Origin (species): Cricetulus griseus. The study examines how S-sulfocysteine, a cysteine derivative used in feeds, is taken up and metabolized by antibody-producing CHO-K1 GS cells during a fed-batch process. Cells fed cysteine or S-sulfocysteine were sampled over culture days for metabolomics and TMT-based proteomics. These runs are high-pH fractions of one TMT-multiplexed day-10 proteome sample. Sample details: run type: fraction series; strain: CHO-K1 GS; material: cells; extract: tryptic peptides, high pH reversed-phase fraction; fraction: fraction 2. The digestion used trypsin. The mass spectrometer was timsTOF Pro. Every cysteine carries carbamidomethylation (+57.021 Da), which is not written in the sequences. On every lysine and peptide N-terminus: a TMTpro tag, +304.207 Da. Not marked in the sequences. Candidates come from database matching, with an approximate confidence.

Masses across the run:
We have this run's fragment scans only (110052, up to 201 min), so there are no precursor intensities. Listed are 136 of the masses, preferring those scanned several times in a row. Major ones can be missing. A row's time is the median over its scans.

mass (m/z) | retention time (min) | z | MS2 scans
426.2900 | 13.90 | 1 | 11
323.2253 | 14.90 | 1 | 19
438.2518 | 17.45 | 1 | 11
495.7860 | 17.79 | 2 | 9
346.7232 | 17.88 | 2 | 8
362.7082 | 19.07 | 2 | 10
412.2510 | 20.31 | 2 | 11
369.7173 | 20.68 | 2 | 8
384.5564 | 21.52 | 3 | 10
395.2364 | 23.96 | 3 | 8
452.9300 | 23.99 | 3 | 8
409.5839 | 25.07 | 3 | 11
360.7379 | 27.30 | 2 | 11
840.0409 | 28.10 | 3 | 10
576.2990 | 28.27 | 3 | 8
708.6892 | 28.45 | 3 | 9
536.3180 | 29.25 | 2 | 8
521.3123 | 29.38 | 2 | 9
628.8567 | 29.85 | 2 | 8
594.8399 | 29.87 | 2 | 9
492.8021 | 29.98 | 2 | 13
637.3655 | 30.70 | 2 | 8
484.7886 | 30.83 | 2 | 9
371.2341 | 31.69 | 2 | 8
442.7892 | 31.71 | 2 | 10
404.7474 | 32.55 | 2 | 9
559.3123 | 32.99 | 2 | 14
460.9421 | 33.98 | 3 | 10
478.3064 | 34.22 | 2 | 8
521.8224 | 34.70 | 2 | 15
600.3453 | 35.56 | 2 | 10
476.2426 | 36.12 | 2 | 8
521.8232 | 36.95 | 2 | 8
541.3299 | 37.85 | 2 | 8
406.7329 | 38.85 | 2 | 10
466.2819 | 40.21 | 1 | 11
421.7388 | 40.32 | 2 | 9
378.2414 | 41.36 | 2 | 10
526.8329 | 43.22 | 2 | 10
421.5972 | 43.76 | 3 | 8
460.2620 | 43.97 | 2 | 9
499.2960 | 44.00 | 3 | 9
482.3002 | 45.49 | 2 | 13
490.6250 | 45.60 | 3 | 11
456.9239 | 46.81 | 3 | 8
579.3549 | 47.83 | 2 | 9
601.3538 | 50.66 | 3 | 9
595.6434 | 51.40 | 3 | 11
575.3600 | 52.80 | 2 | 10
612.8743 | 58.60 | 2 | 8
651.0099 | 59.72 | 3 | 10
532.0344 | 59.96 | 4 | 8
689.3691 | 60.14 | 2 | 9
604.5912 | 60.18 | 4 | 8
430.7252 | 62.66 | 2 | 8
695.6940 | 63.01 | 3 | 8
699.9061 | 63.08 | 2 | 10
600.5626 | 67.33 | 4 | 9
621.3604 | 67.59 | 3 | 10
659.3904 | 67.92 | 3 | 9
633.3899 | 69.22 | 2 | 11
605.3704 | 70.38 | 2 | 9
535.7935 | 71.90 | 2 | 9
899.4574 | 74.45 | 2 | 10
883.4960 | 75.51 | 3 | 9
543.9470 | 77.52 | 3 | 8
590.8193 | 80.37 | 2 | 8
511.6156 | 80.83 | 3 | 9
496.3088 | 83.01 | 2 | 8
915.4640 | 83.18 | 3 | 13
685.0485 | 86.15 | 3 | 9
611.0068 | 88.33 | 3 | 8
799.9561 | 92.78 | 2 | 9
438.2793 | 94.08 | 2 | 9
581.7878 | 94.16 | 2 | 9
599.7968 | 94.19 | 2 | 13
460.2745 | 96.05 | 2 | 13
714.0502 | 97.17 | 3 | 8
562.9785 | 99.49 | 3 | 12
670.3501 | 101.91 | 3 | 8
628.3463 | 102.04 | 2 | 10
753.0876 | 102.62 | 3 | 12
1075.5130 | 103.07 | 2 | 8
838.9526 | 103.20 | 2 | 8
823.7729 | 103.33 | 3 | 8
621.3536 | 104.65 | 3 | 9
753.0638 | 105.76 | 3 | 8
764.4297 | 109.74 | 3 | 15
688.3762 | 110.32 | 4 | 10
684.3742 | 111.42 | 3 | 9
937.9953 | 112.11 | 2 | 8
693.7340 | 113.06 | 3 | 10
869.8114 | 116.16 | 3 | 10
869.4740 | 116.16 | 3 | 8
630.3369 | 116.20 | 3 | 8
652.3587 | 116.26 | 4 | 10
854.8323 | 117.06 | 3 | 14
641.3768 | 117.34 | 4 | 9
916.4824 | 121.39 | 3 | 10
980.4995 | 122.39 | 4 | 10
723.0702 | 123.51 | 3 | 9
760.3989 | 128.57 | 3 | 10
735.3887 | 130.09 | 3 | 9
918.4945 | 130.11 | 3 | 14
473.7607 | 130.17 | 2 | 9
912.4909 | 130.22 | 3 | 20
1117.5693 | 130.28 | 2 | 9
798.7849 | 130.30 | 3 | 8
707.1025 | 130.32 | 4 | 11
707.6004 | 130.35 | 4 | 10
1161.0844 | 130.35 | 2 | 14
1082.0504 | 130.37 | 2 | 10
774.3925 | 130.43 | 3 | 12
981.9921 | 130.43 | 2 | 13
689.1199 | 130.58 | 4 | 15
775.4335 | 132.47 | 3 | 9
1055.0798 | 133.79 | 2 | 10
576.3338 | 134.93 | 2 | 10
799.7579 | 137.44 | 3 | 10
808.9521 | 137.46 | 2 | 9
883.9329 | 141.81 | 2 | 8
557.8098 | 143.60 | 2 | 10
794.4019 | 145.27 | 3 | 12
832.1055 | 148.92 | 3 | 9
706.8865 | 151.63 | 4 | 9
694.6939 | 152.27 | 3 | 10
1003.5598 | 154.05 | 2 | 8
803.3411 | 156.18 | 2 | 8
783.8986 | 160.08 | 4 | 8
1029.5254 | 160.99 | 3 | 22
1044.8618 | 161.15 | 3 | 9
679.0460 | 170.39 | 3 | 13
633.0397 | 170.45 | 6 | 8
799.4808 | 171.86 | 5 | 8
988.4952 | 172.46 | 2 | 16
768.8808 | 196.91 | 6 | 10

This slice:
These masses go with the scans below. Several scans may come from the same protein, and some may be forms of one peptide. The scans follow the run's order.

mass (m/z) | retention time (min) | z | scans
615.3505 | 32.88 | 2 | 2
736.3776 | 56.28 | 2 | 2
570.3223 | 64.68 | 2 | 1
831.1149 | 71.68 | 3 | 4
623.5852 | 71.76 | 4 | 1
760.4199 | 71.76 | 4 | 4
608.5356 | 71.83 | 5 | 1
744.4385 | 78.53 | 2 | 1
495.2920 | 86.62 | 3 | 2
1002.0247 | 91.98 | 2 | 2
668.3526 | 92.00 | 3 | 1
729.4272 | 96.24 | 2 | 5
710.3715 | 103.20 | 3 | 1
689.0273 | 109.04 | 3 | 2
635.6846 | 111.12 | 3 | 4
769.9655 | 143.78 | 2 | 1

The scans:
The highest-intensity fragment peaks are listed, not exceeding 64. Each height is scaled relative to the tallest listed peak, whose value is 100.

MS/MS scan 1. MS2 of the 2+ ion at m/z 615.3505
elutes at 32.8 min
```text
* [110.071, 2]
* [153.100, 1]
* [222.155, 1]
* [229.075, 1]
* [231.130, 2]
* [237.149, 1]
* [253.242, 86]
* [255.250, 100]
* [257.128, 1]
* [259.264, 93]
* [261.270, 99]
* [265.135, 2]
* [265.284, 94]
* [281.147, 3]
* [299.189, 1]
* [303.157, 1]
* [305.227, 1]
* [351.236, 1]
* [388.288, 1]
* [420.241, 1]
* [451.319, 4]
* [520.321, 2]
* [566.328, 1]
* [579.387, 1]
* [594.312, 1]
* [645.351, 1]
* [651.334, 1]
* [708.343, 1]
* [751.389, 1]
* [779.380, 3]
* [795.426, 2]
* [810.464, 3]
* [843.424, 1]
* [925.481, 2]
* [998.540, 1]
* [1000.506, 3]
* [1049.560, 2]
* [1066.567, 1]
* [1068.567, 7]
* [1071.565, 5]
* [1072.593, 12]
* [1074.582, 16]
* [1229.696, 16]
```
Rank 1: DSSGGAK
Estimated confidence: fairly confident, 90%
Next best: none found
From: 5'-AMP-activated protein kinase subunit beta-1 (Prkab1, G3GU67)
Explained peaks: {"451.319": "y1", "579.387": "y3", "810.464": "y6", "420.241": "b1", "594.312": "b3", "651.334": "b4", "708.343": "b5", "779.380": "b6", "751.389": "a6", "1229.696": "precursor"}

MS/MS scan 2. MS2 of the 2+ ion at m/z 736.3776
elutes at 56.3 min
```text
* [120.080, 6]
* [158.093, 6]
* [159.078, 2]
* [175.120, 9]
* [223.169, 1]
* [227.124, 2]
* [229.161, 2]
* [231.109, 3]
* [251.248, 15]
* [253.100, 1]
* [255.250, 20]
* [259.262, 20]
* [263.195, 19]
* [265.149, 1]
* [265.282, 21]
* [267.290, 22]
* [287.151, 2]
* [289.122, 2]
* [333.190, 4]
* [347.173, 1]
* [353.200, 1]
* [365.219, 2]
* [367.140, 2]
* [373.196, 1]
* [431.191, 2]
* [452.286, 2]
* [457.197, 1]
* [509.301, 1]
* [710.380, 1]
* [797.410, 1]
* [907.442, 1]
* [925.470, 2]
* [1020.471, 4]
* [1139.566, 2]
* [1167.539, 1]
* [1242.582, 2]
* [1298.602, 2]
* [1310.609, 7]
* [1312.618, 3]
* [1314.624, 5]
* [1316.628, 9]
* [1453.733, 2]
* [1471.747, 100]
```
Rank 1: FGGSGSQVDSAR
Estimated confidence: fairly confident, 90%
Next best: none found
From: 26S proteasome non-ATPase regulatory subunit 2 (Psmd2, A0A061IBI6)
Explained peaks: {"175.120": "y1", "333.190": "y3", "1020.471": "y11", "452.286": "b1", "509.301": "b2", "710.380": "b5", "797.410": "b6", "925.470": "b7", "1139.566": "b9", "158.093": "y1-NH3", "431.191": "y4-NH3", "1471.747": "precursor", "120.080": "imm(F)"}

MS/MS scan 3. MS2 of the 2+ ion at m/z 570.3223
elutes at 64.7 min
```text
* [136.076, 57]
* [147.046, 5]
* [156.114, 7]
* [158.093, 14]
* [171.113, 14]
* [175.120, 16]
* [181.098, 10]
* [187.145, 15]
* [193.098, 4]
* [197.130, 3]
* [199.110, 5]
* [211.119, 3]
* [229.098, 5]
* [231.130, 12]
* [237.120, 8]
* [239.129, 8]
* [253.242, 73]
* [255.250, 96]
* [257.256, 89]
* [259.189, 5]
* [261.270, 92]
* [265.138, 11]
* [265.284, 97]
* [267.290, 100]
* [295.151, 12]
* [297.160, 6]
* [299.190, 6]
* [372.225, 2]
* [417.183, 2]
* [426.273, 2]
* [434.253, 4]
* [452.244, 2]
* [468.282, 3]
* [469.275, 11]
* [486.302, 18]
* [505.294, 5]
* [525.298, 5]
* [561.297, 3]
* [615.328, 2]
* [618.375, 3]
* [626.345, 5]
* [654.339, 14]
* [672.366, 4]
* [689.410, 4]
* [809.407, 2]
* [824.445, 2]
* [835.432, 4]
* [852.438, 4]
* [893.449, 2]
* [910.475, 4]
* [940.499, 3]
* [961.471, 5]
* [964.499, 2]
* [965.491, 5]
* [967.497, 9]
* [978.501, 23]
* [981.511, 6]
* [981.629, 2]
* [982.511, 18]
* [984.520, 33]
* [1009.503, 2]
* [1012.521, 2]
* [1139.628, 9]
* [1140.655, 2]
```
Rank 1: YGEPTLR
Estimated confidence: fairly confident, 95%
Next best: none found
From: 26S proteasome non-ATPase regulatory subunit 2 (Psmd2, A0A061IBI6)
Explained peaks: {"175.120": "y1", "486.302": "y4", "672.366": "y6", "468.282": "b1", "525.298": "b2", "654.339": "b3", "852.438": "b5", "158.093": "y1-NH3", "372.225": "y3-NH3", "469.275": "y4-NH3", "626.345": "a3", "824.445": "a5", "1139.628": "precursor", "136.076": "imm(Y)"}

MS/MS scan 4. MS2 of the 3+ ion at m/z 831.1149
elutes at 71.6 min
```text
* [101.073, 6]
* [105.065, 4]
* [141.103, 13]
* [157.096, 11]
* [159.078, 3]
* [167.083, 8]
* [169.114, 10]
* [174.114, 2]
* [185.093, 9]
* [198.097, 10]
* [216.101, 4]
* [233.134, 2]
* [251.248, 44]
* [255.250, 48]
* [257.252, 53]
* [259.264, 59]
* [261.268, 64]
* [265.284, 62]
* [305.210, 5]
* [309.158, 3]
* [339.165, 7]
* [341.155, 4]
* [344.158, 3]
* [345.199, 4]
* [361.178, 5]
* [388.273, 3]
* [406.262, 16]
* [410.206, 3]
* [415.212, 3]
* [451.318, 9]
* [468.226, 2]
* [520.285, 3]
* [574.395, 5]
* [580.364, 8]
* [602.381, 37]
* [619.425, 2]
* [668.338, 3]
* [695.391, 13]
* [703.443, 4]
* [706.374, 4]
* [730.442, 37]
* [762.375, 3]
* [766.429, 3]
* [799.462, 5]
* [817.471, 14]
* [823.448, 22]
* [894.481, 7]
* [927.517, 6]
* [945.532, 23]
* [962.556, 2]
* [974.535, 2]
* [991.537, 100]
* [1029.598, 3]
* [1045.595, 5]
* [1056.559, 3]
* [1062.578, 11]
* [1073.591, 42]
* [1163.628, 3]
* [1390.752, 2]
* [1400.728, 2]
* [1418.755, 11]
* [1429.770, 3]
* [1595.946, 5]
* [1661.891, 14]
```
Rank 1: TPVQSQQPSATAPAGADEK
Estimated confidence: confident, 99%
Next best: none found
From: 26S proteasome non-ATPase regulatory subunit 2 (Psmd2, A0A061IBI6)
Explained peaks: {"451.318": "y1", "580.364": "y2", "695.391": "y3", "766.429": "y4", "823.448": "y5", "894.481": "y6", "991.537": "y7", "1062.578": "y8", "1163.628": "y9", "1418.755": "y12", "406.262": "b1", "602.381": "b3", "730.442": "b4", "817.471": "b5", "945.532": "b6", "1073.591": "b7", "1429.770": "b11", "1400.728": "y12-H2O", "799.462": "b5-H2O", "927.517": "b6-H2O", "1056.559": "b7-NH3", "574.395": "a3", "1045.595": "a7", "157.096": "internal PS-CO", "159.078": "internal SA", "167.083": "internal PS-H2O", "185.093": "internal PS", "344.158": "internal QSQ", "668.338": "internal PVQSQQ"}

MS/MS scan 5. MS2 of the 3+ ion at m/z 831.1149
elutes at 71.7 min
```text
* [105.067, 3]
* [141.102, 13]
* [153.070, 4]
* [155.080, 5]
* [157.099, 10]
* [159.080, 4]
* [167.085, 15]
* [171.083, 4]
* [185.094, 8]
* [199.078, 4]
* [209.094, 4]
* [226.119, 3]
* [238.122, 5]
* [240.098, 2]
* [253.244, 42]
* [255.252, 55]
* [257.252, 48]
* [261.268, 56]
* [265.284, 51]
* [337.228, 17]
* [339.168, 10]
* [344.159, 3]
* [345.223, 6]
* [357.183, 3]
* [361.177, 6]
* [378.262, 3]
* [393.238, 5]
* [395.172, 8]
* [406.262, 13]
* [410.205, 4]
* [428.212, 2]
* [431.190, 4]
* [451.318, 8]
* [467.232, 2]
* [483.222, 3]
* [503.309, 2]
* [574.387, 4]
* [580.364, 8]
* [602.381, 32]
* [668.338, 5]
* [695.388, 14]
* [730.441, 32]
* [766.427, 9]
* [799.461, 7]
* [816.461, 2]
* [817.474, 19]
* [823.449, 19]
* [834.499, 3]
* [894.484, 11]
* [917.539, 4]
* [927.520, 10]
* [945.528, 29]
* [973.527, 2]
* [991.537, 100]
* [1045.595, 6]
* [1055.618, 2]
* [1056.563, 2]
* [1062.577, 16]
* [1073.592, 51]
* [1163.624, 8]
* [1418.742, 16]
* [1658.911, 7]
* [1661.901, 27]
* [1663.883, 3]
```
The same precursor as scan 4 and at about the same time. Recurring here: scan 4's y3, y4, y5, y6, y7, y8, y9 and y12.
Rank 1: TPVQSQQPSATAPAGADEK
Estimated confidence: confident, 99%
Next best: none found
From: 26S proteasome non-ATPase regulatory subunit 2 (Psmd2, A0A061IBI6)
Explained peaks: {"451.318": "y1", "580.364": "y2", "695.388": "y3", "766.427": "y4", "823.449": "y5", "894.484": "y6", "991.537": "y7", "1062.577": "y8", "1163.624": "y9", "1418.742": "y12", "406.262": "b1", "503.309": "b2", "602.381": "b3", "730.441": "b4", "817.474": "b5", "945.528": "b6", "1073.592": "b7", "973.527": "y7-H2O", "799.461": "b5-H2O", "927.520": "b6-H2O", "1056.563": "b7-NH3", "378.262": "a1", "574.387": "a3", "917.539": "a6", "1045.595": "a7", "185.094": "internal PS", "226.119": "internal QP", "344.159": "internal QSQ", "428.212": "internal PSATA", "668.338": "internal PVQSQQ"}

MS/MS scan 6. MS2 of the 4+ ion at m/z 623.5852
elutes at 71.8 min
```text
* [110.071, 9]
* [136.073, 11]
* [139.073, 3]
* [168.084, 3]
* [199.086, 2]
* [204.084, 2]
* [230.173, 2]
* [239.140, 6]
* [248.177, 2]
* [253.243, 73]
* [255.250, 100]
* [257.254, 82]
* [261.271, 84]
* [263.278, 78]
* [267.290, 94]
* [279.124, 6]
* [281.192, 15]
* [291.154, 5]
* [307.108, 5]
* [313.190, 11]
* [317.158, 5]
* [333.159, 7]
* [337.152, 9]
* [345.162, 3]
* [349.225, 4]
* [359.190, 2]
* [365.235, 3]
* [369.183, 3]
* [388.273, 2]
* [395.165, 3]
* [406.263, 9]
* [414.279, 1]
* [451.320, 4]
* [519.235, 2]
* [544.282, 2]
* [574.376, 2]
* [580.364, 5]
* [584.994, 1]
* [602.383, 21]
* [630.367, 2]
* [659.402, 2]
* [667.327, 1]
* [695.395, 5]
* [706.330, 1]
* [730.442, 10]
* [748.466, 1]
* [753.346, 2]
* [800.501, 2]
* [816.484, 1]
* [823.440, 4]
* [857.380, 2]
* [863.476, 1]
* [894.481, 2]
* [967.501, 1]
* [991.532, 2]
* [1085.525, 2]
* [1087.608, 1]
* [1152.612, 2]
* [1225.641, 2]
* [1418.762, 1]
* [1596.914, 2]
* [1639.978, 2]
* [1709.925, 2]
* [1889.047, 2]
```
Same neutral mass as scan 4, at another charge and at about the same time. The peaks in common include scan 4's b4, y1, y2, y3, y5, y6, y7 and y12.
Rank 1: TPVQSQQPSATAPAGADEK
Estimated confidence: fairly confident, 90%
Next best: none found
From: 26S proteasome non-ATPase regulatory subunit 2 (Psmd2, A0A061IBI6)
Explained peaks: {"451.320": "y1", "580.364": "y2", "695.395": "y3", "823.440": "y5", "894.481": "y6", "991.532": "y7", "1418.762": "y12", "406.263": "b1", "602.383": "b3", "730.442": "b4", "1152.612": "b8-H2O"}

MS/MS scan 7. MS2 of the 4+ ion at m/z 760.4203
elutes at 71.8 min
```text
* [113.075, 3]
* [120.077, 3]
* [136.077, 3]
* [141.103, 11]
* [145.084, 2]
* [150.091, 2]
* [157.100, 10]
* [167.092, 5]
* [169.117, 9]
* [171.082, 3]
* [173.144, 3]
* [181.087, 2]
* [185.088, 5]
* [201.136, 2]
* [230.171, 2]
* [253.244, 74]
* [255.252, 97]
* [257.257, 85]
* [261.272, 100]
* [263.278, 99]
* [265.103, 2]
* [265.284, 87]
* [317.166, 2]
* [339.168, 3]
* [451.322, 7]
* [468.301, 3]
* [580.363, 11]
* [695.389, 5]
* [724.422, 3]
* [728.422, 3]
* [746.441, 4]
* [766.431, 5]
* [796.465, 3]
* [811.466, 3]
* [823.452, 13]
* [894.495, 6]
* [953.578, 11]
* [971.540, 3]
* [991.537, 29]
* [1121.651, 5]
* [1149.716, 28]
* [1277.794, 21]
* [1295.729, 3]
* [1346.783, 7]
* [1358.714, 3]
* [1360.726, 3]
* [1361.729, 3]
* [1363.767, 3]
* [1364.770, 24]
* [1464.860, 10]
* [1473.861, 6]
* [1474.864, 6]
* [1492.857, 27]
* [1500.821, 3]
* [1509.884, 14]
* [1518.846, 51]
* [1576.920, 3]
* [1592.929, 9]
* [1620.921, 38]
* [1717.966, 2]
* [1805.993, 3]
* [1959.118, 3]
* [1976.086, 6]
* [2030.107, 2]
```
Relative to scan 4, this peptide measures about 547.33 Da heavier. Recurring here: scan 4's y1, y2, y3, y4, y5, y6 and y7. Shifted by that mass: scan 4's b1 to 953.578 (b3 here), b3 to 1149.716 (b5 here), b4 to 1277.794 (b6 here), b6 to 1492.857 (b8 here), b7 to 1620.921 (b9 here).
Rank 1: DKTPVQSQQPSATAPAGADEK
Estimated confidence: confident, 99%
Next best: none found
From: 26S proteasome non-ATPase regulatory subunit 2 (Psmd2, A0A061IBI6)
Explained peaks: {"451.322": "y1", "580.363": "y2", "695.389": "y3", "766.431": "y4", "823.452": "y5", "894.495": "y6", "991.537": "y7", "953.578": "b3", "1149.716": "b5", "1277.794": "b6", "1492.857": "b8", "1620.921": "b9", "1717.966": "b10", "468.301": "b3-H2O++", "1346.783": "b7-H2O", "1474.864": "b8-H2O", "1959.118": "b13-H2O", "2030.107": "b14-H2O", "1464.860": "a8", "1592.929": "a9"}

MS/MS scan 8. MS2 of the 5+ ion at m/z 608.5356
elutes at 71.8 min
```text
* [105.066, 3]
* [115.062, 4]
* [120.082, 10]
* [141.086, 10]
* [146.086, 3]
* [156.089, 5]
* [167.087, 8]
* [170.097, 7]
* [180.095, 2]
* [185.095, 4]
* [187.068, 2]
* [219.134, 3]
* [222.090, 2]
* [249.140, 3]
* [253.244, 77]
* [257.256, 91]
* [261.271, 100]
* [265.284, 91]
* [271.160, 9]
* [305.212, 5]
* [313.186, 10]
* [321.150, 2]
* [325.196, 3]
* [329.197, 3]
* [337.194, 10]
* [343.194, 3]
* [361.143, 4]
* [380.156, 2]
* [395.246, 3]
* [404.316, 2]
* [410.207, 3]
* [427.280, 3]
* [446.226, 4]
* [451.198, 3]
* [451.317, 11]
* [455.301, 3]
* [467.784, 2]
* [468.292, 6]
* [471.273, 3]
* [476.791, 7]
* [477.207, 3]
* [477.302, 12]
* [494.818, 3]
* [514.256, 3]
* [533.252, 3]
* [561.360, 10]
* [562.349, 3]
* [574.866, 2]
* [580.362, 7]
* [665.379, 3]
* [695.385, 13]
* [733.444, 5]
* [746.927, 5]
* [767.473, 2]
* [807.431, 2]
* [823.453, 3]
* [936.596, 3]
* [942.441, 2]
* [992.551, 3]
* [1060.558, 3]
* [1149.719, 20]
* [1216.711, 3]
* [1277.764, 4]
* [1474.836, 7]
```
The same neutral mass as scan 7, in a different charge state and at about the same time. Recurring here: that scan's b5, y1, y2, y3 and y5.
Rank 1: DKTPVQSQQPSATAPAGADEK
Estimated confidence: fairly confident, 90%
Next best: none found
From: 26S proteasome non-ATPase regulatory subunit 2 (Psmd2, A0A061IBI6)
Explained peaks: {"451.317": "y1", "580.362": "y2", "695.385": "y3", "823.453": "y5", "477.302": "b3++", "1149.719": "b5", "1277.764": "b6", "746.927": "b8++", "562.349": "y2-H2O", "468.292": "b3-H2O++", "1474.836": "b8-H2O", "305.212": "tag ion"}

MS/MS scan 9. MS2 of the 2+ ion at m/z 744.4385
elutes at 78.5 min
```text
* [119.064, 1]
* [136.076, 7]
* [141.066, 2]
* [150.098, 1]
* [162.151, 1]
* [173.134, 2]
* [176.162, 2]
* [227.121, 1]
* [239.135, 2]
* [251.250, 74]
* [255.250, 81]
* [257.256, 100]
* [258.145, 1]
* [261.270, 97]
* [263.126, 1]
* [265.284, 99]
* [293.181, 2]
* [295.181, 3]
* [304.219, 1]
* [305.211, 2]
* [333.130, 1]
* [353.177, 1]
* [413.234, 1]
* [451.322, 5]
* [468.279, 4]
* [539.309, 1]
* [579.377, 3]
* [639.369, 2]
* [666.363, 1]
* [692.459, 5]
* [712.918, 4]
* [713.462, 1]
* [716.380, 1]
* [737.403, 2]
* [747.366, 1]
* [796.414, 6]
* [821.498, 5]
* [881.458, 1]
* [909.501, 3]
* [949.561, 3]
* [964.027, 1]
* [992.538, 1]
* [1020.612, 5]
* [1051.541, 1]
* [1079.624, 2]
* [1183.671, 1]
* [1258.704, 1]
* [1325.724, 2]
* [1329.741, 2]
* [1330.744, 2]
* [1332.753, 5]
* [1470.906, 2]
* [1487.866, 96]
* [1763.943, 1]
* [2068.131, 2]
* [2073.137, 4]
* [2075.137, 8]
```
Rank 1: YAQELQK
Estimated confidence: fairly confident, 85%
Next best: other, doubtful, 15%
From: Follistatin-related protein 1 (Fstl1, A0A8C2MME4)
Explained peaks: {"451.322": "y1", "579.377": "y2", "692.459": "y3", "821.498": "y4", "949.561": "y5", "1020.612": "y6", "468.279": "b1", "539.309": "b2", "796.414": "b4", "909.501": "b5", "639.369": "a3", "1487.866": "precursor", "136.076": "imm(Y)", "305.211": "tag ion"}

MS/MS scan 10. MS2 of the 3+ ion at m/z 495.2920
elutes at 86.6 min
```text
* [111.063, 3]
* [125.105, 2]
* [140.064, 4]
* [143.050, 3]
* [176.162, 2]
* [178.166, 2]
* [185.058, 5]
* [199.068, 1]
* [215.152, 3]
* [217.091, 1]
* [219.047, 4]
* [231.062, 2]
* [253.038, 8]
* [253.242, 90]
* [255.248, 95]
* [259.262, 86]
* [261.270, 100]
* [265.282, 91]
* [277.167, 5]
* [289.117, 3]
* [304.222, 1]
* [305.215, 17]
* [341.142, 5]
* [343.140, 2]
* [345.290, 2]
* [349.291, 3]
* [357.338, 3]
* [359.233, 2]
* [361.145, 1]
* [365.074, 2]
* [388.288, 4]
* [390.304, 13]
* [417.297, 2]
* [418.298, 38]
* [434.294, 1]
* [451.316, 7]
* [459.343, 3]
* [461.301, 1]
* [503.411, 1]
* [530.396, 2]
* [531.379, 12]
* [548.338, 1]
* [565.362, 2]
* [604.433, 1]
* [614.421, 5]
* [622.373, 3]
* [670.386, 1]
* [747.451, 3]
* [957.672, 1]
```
Rank 1: LLTDDGNK
Estimated confidence: fairly confident, 90%
Next best: none found
From: 26S proteasome non-ATPase regulatory subunit 2 (Psmd2, A0A061IBI6)
Explained peaks: {"451.316": "y1", "565.362": "y2", "622.373": "y3", "418.298": "b1", "531.379": "b2", "747.451": "b4", "434.294": "y1-NH3", "548.338": "y2-NH3", "614.421": "b3-H2O", "390.304": "a1", "604.433": "a3"}

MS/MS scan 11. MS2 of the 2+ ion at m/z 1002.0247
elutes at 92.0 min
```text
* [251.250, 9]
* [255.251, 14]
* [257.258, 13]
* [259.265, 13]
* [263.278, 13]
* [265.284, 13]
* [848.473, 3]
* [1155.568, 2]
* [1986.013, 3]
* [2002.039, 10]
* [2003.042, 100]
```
Rank 1: EIYENMAPGENK
Estimated confidence: tentative, 60%
Next best: other, tentative, 40%
From: 26S proteasome non-ATPase regulatory subunit 2 (Psmd2, A0A061IBI6), if the peptide is right
Explained peaks: {"848.473": "y5", "1155.568": "b7", "2003.042": "precursor"}

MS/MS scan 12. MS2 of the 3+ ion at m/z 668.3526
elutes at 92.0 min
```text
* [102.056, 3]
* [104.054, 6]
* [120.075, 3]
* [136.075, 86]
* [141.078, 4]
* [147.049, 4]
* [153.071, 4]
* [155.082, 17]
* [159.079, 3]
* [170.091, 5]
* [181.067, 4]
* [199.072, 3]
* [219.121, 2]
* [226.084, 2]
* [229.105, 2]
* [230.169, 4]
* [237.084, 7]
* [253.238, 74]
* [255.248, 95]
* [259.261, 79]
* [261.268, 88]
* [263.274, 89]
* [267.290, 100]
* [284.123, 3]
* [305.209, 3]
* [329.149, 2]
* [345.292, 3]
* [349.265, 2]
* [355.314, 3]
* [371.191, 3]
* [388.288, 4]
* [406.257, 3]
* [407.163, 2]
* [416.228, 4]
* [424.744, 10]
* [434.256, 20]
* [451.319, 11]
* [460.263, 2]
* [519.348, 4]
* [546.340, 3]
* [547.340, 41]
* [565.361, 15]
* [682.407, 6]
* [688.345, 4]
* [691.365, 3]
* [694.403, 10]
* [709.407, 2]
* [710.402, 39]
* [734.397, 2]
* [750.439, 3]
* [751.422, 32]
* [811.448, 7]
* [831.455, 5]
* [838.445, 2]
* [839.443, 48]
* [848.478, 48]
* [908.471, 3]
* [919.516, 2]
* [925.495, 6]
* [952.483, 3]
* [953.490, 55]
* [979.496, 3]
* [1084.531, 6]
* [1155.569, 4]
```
Rank 1: EIYENMAPGENK
Estimated confidence: confident, 99%
Next best: none found
From: 26S proteasome non-ATPase regulatory subunit 2 (Psmd2, A0A061IBI6)
Explained peaks: {"451.319": "y1", "565.361": "y2", "694.403": "y3", "751.422": "y4", "848.478": "y5", "424.744": "y5++", "919.516": "y6", "460.263": "y6++", "434.256": "b1", "547.340": "b2", "710.402": "b3", "839.443": "b4", "953.490": "b5", "1084.531": "b6", "1155.569": "b7", "734.397": "y4-NH3", "831.455": "y5-NH3", "416.228": "y5-NH3++", "406.257": "a1", "519.348": "a2", "682.407": "a3", "811.448": "a4", "925.495": "a5", "155.082": "internal PG", "284.123": "internal PGE", "102.056": "imm(E)", "104.054": "imm(M)", "136.075": "imm(Y)"}

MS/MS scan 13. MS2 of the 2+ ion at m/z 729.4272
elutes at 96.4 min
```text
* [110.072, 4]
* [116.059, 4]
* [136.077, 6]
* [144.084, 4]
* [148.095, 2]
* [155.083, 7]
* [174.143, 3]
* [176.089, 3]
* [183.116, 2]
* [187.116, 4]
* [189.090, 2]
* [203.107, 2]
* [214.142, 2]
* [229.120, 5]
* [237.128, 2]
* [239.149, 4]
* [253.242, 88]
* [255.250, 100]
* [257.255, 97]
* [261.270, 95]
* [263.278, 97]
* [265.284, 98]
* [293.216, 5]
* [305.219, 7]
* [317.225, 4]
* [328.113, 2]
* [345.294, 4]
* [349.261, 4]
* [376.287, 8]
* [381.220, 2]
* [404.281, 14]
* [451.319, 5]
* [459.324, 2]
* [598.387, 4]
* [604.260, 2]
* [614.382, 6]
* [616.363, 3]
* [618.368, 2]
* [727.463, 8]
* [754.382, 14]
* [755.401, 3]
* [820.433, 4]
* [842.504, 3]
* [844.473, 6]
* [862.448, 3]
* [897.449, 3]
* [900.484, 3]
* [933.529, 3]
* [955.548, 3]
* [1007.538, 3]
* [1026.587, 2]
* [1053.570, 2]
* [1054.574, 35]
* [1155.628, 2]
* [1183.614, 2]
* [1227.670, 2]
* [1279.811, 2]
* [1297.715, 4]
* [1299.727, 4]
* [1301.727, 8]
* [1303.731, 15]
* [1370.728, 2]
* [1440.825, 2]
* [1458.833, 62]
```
Rank 1: VPDDIYK
Estimated confidence: fairly confident, 90%
Next best: none found
From: 26S proteasome non-ATPase regulatory subunit 2 (Psmd2, A0A061IBI6)
Explained peaks: {"451.319": "y1", "614.382": "y2", "727.463": "y3", "1054.574": "y6", "404.281": "b1", "616.363": "b3", "844.473": "b5", "1007.538": "b6", "376.287": "a1", "136.077": "imm(Y)"}

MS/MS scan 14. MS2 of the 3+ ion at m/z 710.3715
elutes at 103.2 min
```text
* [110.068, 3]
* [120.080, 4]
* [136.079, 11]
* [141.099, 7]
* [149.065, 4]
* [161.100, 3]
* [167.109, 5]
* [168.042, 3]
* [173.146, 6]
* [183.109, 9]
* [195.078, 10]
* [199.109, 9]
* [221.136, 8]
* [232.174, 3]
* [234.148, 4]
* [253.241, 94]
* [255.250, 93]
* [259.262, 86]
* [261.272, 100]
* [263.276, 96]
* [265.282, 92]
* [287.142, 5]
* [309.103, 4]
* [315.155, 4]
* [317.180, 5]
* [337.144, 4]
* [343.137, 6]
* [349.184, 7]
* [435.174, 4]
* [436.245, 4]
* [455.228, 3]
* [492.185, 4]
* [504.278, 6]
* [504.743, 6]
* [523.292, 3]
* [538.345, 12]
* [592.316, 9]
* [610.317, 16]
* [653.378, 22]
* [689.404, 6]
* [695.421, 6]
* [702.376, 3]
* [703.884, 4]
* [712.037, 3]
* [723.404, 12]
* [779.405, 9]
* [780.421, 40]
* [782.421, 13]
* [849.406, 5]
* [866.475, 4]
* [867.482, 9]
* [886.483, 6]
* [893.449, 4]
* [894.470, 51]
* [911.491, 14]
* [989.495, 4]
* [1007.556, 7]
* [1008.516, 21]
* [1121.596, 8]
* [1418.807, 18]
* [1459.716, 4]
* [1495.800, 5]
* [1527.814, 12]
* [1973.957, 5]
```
Rank 1: MSSLGNINPEEDSK
Estimated confidence: confident, 99%
Next best: none found
From: Phosphatase and actin regulator 4 (Phactr4, A0A8C2MUL5)
Explained peaks: {"538.345": "y2", "653.378": "y3", "782.421": "y4", "1008.516": "y6", "523.292": "b2", "610.317": "b3", "723.404": "b4", "780.421": "b5", "894.470": "b6", "1007.556": "b7", "1121.596": "b8", "893.449": "y5-H2O", "592.316": "b3-H2O", "1459.716": "b11-NH3", "866.475": "a6"}

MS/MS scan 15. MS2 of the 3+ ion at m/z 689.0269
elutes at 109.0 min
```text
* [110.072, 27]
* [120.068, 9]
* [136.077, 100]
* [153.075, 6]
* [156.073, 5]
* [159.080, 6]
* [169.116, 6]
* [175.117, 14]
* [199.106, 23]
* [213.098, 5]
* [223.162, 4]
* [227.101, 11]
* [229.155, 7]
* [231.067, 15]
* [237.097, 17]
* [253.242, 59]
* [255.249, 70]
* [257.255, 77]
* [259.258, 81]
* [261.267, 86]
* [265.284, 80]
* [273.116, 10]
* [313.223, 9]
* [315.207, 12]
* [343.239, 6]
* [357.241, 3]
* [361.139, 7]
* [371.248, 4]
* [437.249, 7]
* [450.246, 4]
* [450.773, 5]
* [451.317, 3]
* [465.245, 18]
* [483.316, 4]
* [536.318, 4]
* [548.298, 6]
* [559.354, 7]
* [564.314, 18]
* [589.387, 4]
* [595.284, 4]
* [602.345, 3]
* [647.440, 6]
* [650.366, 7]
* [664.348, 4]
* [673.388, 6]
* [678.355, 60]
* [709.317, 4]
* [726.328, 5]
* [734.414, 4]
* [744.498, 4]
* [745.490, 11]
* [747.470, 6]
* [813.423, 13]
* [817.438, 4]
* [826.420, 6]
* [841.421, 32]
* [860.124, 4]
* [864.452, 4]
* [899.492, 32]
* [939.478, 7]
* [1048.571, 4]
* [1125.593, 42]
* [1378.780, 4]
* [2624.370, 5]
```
Rank 1: CVNYVPEPENSALLR
Estimated confidence: confident, 99%
Next best: none found
From: 26S proteasome non-ATPase regulatory subunit 2 (Psmd2, A0A061IBI6)
Explained peaks: {"175.117": "y1", "559.354": "y5", "673.388": "y6", "899.492": "y8", "450.246": "y8++", "1125.593": "y10", "465.245": "b1", "564.314": "b2", "678.355": "b3", "841.421": "b4", "437.249": "a1", "536.318": "a2", "650.366": "a3", "813.423": "a4", "136.077": "imm(Y)"}

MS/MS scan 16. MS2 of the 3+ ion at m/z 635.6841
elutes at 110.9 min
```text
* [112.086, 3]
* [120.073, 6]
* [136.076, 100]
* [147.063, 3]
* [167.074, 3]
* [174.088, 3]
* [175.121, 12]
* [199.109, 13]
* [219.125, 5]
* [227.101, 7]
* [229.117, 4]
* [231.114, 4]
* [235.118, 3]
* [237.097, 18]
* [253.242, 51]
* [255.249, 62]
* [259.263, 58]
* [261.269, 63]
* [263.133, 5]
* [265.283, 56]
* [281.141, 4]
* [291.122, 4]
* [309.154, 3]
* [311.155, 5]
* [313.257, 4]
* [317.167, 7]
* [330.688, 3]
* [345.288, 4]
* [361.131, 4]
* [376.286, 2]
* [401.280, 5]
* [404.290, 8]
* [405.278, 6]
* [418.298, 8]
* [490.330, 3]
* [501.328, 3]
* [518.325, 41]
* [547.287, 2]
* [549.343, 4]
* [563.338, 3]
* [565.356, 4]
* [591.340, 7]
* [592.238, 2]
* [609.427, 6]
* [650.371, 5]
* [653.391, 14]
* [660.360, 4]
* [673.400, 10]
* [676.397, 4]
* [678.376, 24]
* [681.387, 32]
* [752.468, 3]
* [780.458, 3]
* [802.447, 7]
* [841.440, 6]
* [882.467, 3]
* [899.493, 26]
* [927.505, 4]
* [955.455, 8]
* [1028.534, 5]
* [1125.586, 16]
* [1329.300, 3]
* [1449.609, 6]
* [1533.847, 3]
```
Compared with scan 15, the neutral mass is about 160.03 Da lighter. Shared peaks include that scan's y1, y6, y8 and y10. Shifted by that mass: scan 15's b3 to 518.325 (b2 here), b4 to 681.387 (b3 here).
Rank 1: VNYVPEPENSALLR
Estimated confidence: confident, 99%
Next best: none found
From: 26S proteasome non-ATPase regulatory subunit 2 (Psmd2, A0A061IBI6)
Explained peaks: {"175.121": "y1", "401.280": "y3", "673.400": "y6", "802.447": "y7", "899.493": "y8", "1028.534": "y9", "1125.586": "y10", "518.325": "b2", "681.387": "b3", "780.458": "b4", "882.467": "y8-NH3", "376.286": "a1", "490.330": "a2", "653.391": "a3", "112.086": "imm(R-NH3)", "136.076": "imm(Y)"}

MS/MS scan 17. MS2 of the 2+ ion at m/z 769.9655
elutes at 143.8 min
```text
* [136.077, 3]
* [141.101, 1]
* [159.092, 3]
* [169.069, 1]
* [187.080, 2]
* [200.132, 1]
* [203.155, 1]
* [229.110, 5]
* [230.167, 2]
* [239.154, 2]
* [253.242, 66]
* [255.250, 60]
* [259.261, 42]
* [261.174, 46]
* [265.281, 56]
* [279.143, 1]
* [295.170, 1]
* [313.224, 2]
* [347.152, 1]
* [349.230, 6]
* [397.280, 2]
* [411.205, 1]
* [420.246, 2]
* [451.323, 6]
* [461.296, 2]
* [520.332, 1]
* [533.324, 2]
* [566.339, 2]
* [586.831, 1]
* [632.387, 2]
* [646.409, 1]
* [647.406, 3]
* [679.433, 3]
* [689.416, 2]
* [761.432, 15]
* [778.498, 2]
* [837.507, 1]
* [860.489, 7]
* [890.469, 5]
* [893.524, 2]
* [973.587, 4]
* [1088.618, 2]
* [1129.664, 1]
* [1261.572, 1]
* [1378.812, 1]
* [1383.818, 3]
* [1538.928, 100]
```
Rank 1: VEVEVEVK
Estimated confidence: fairly confident, 90%
Next best: none found
From: E3 ubiquitin-protein ligase ZFP91 (A0A8C2MST1)
Explained peaks: {"451.323": "y1", "679.433": "y3", "778.498": "y4", "533.324": "b2", "632.387": "b3", "761.432": "b4", "860.489": "b5", "1088.618": "b7", "1538.928": "precursor"}

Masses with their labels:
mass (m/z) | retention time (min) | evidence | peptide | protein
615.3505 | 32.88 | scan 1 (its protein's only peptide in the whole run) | DSSGGAK | Prkab1 (rests on one peptide)
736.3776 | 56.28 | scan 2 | FGGSGSQVDSAR | Psmd2
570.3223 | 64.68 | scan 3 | YGEPTLR | Psmd2
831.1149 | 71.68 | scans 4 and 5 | TPVQSQQPSATAPAGADEK | Psmd2
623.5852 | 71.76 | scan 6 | TPVQSQQPSATAPAGADEK | Psmd2
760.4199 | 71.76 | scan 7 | DKTPVQSQQPSATAPAGADEK | Psmd2
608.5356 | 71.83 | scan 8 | DKTPVQSQQPSATAPAGADEK | Psmd2
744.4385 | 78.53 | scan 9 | YAQELQK | Fstl1
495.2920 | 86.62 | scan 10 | LLTDDGNK | Psmd2
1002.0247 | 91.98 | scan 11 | EIYENMAPGENK (uncertain) | Psmd2, if the peptide is right
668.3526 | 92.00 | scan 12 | EIYENMAPGENK | Psmd2
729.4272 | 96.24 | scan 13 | VPDDIYK | Psmd2
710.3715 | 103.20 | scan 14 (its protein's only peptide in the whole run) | MSSLGNINPEEDSK | Phactr4 (rests on one peptide)
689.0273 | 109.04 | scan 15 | CVNYVPEPENSALLR | Psmd2
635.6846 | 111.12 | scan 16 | VNYVPEPENSALLR | Psmd2
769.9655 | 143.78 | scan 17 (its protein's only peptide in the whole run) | VEVEVEVK | E3 ubiquitin-protein ligase ZFP91 (A0A8C2MST1) (rests on one peptide)

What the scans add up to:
- Scans 2, 3, 4, 5, 6, 7, 8, 10, 12, 13, 15 and 16: 9 peptides of 26S proteasome non-ATPase regulatory subunit 2 (Psmd2, A0A061IBI6). These scans cover residues 7-27, 108-119, 236-250, 344-350, 358-369, 390-397 and 681-687 of its 908 residues. Scan 11 may belong here too.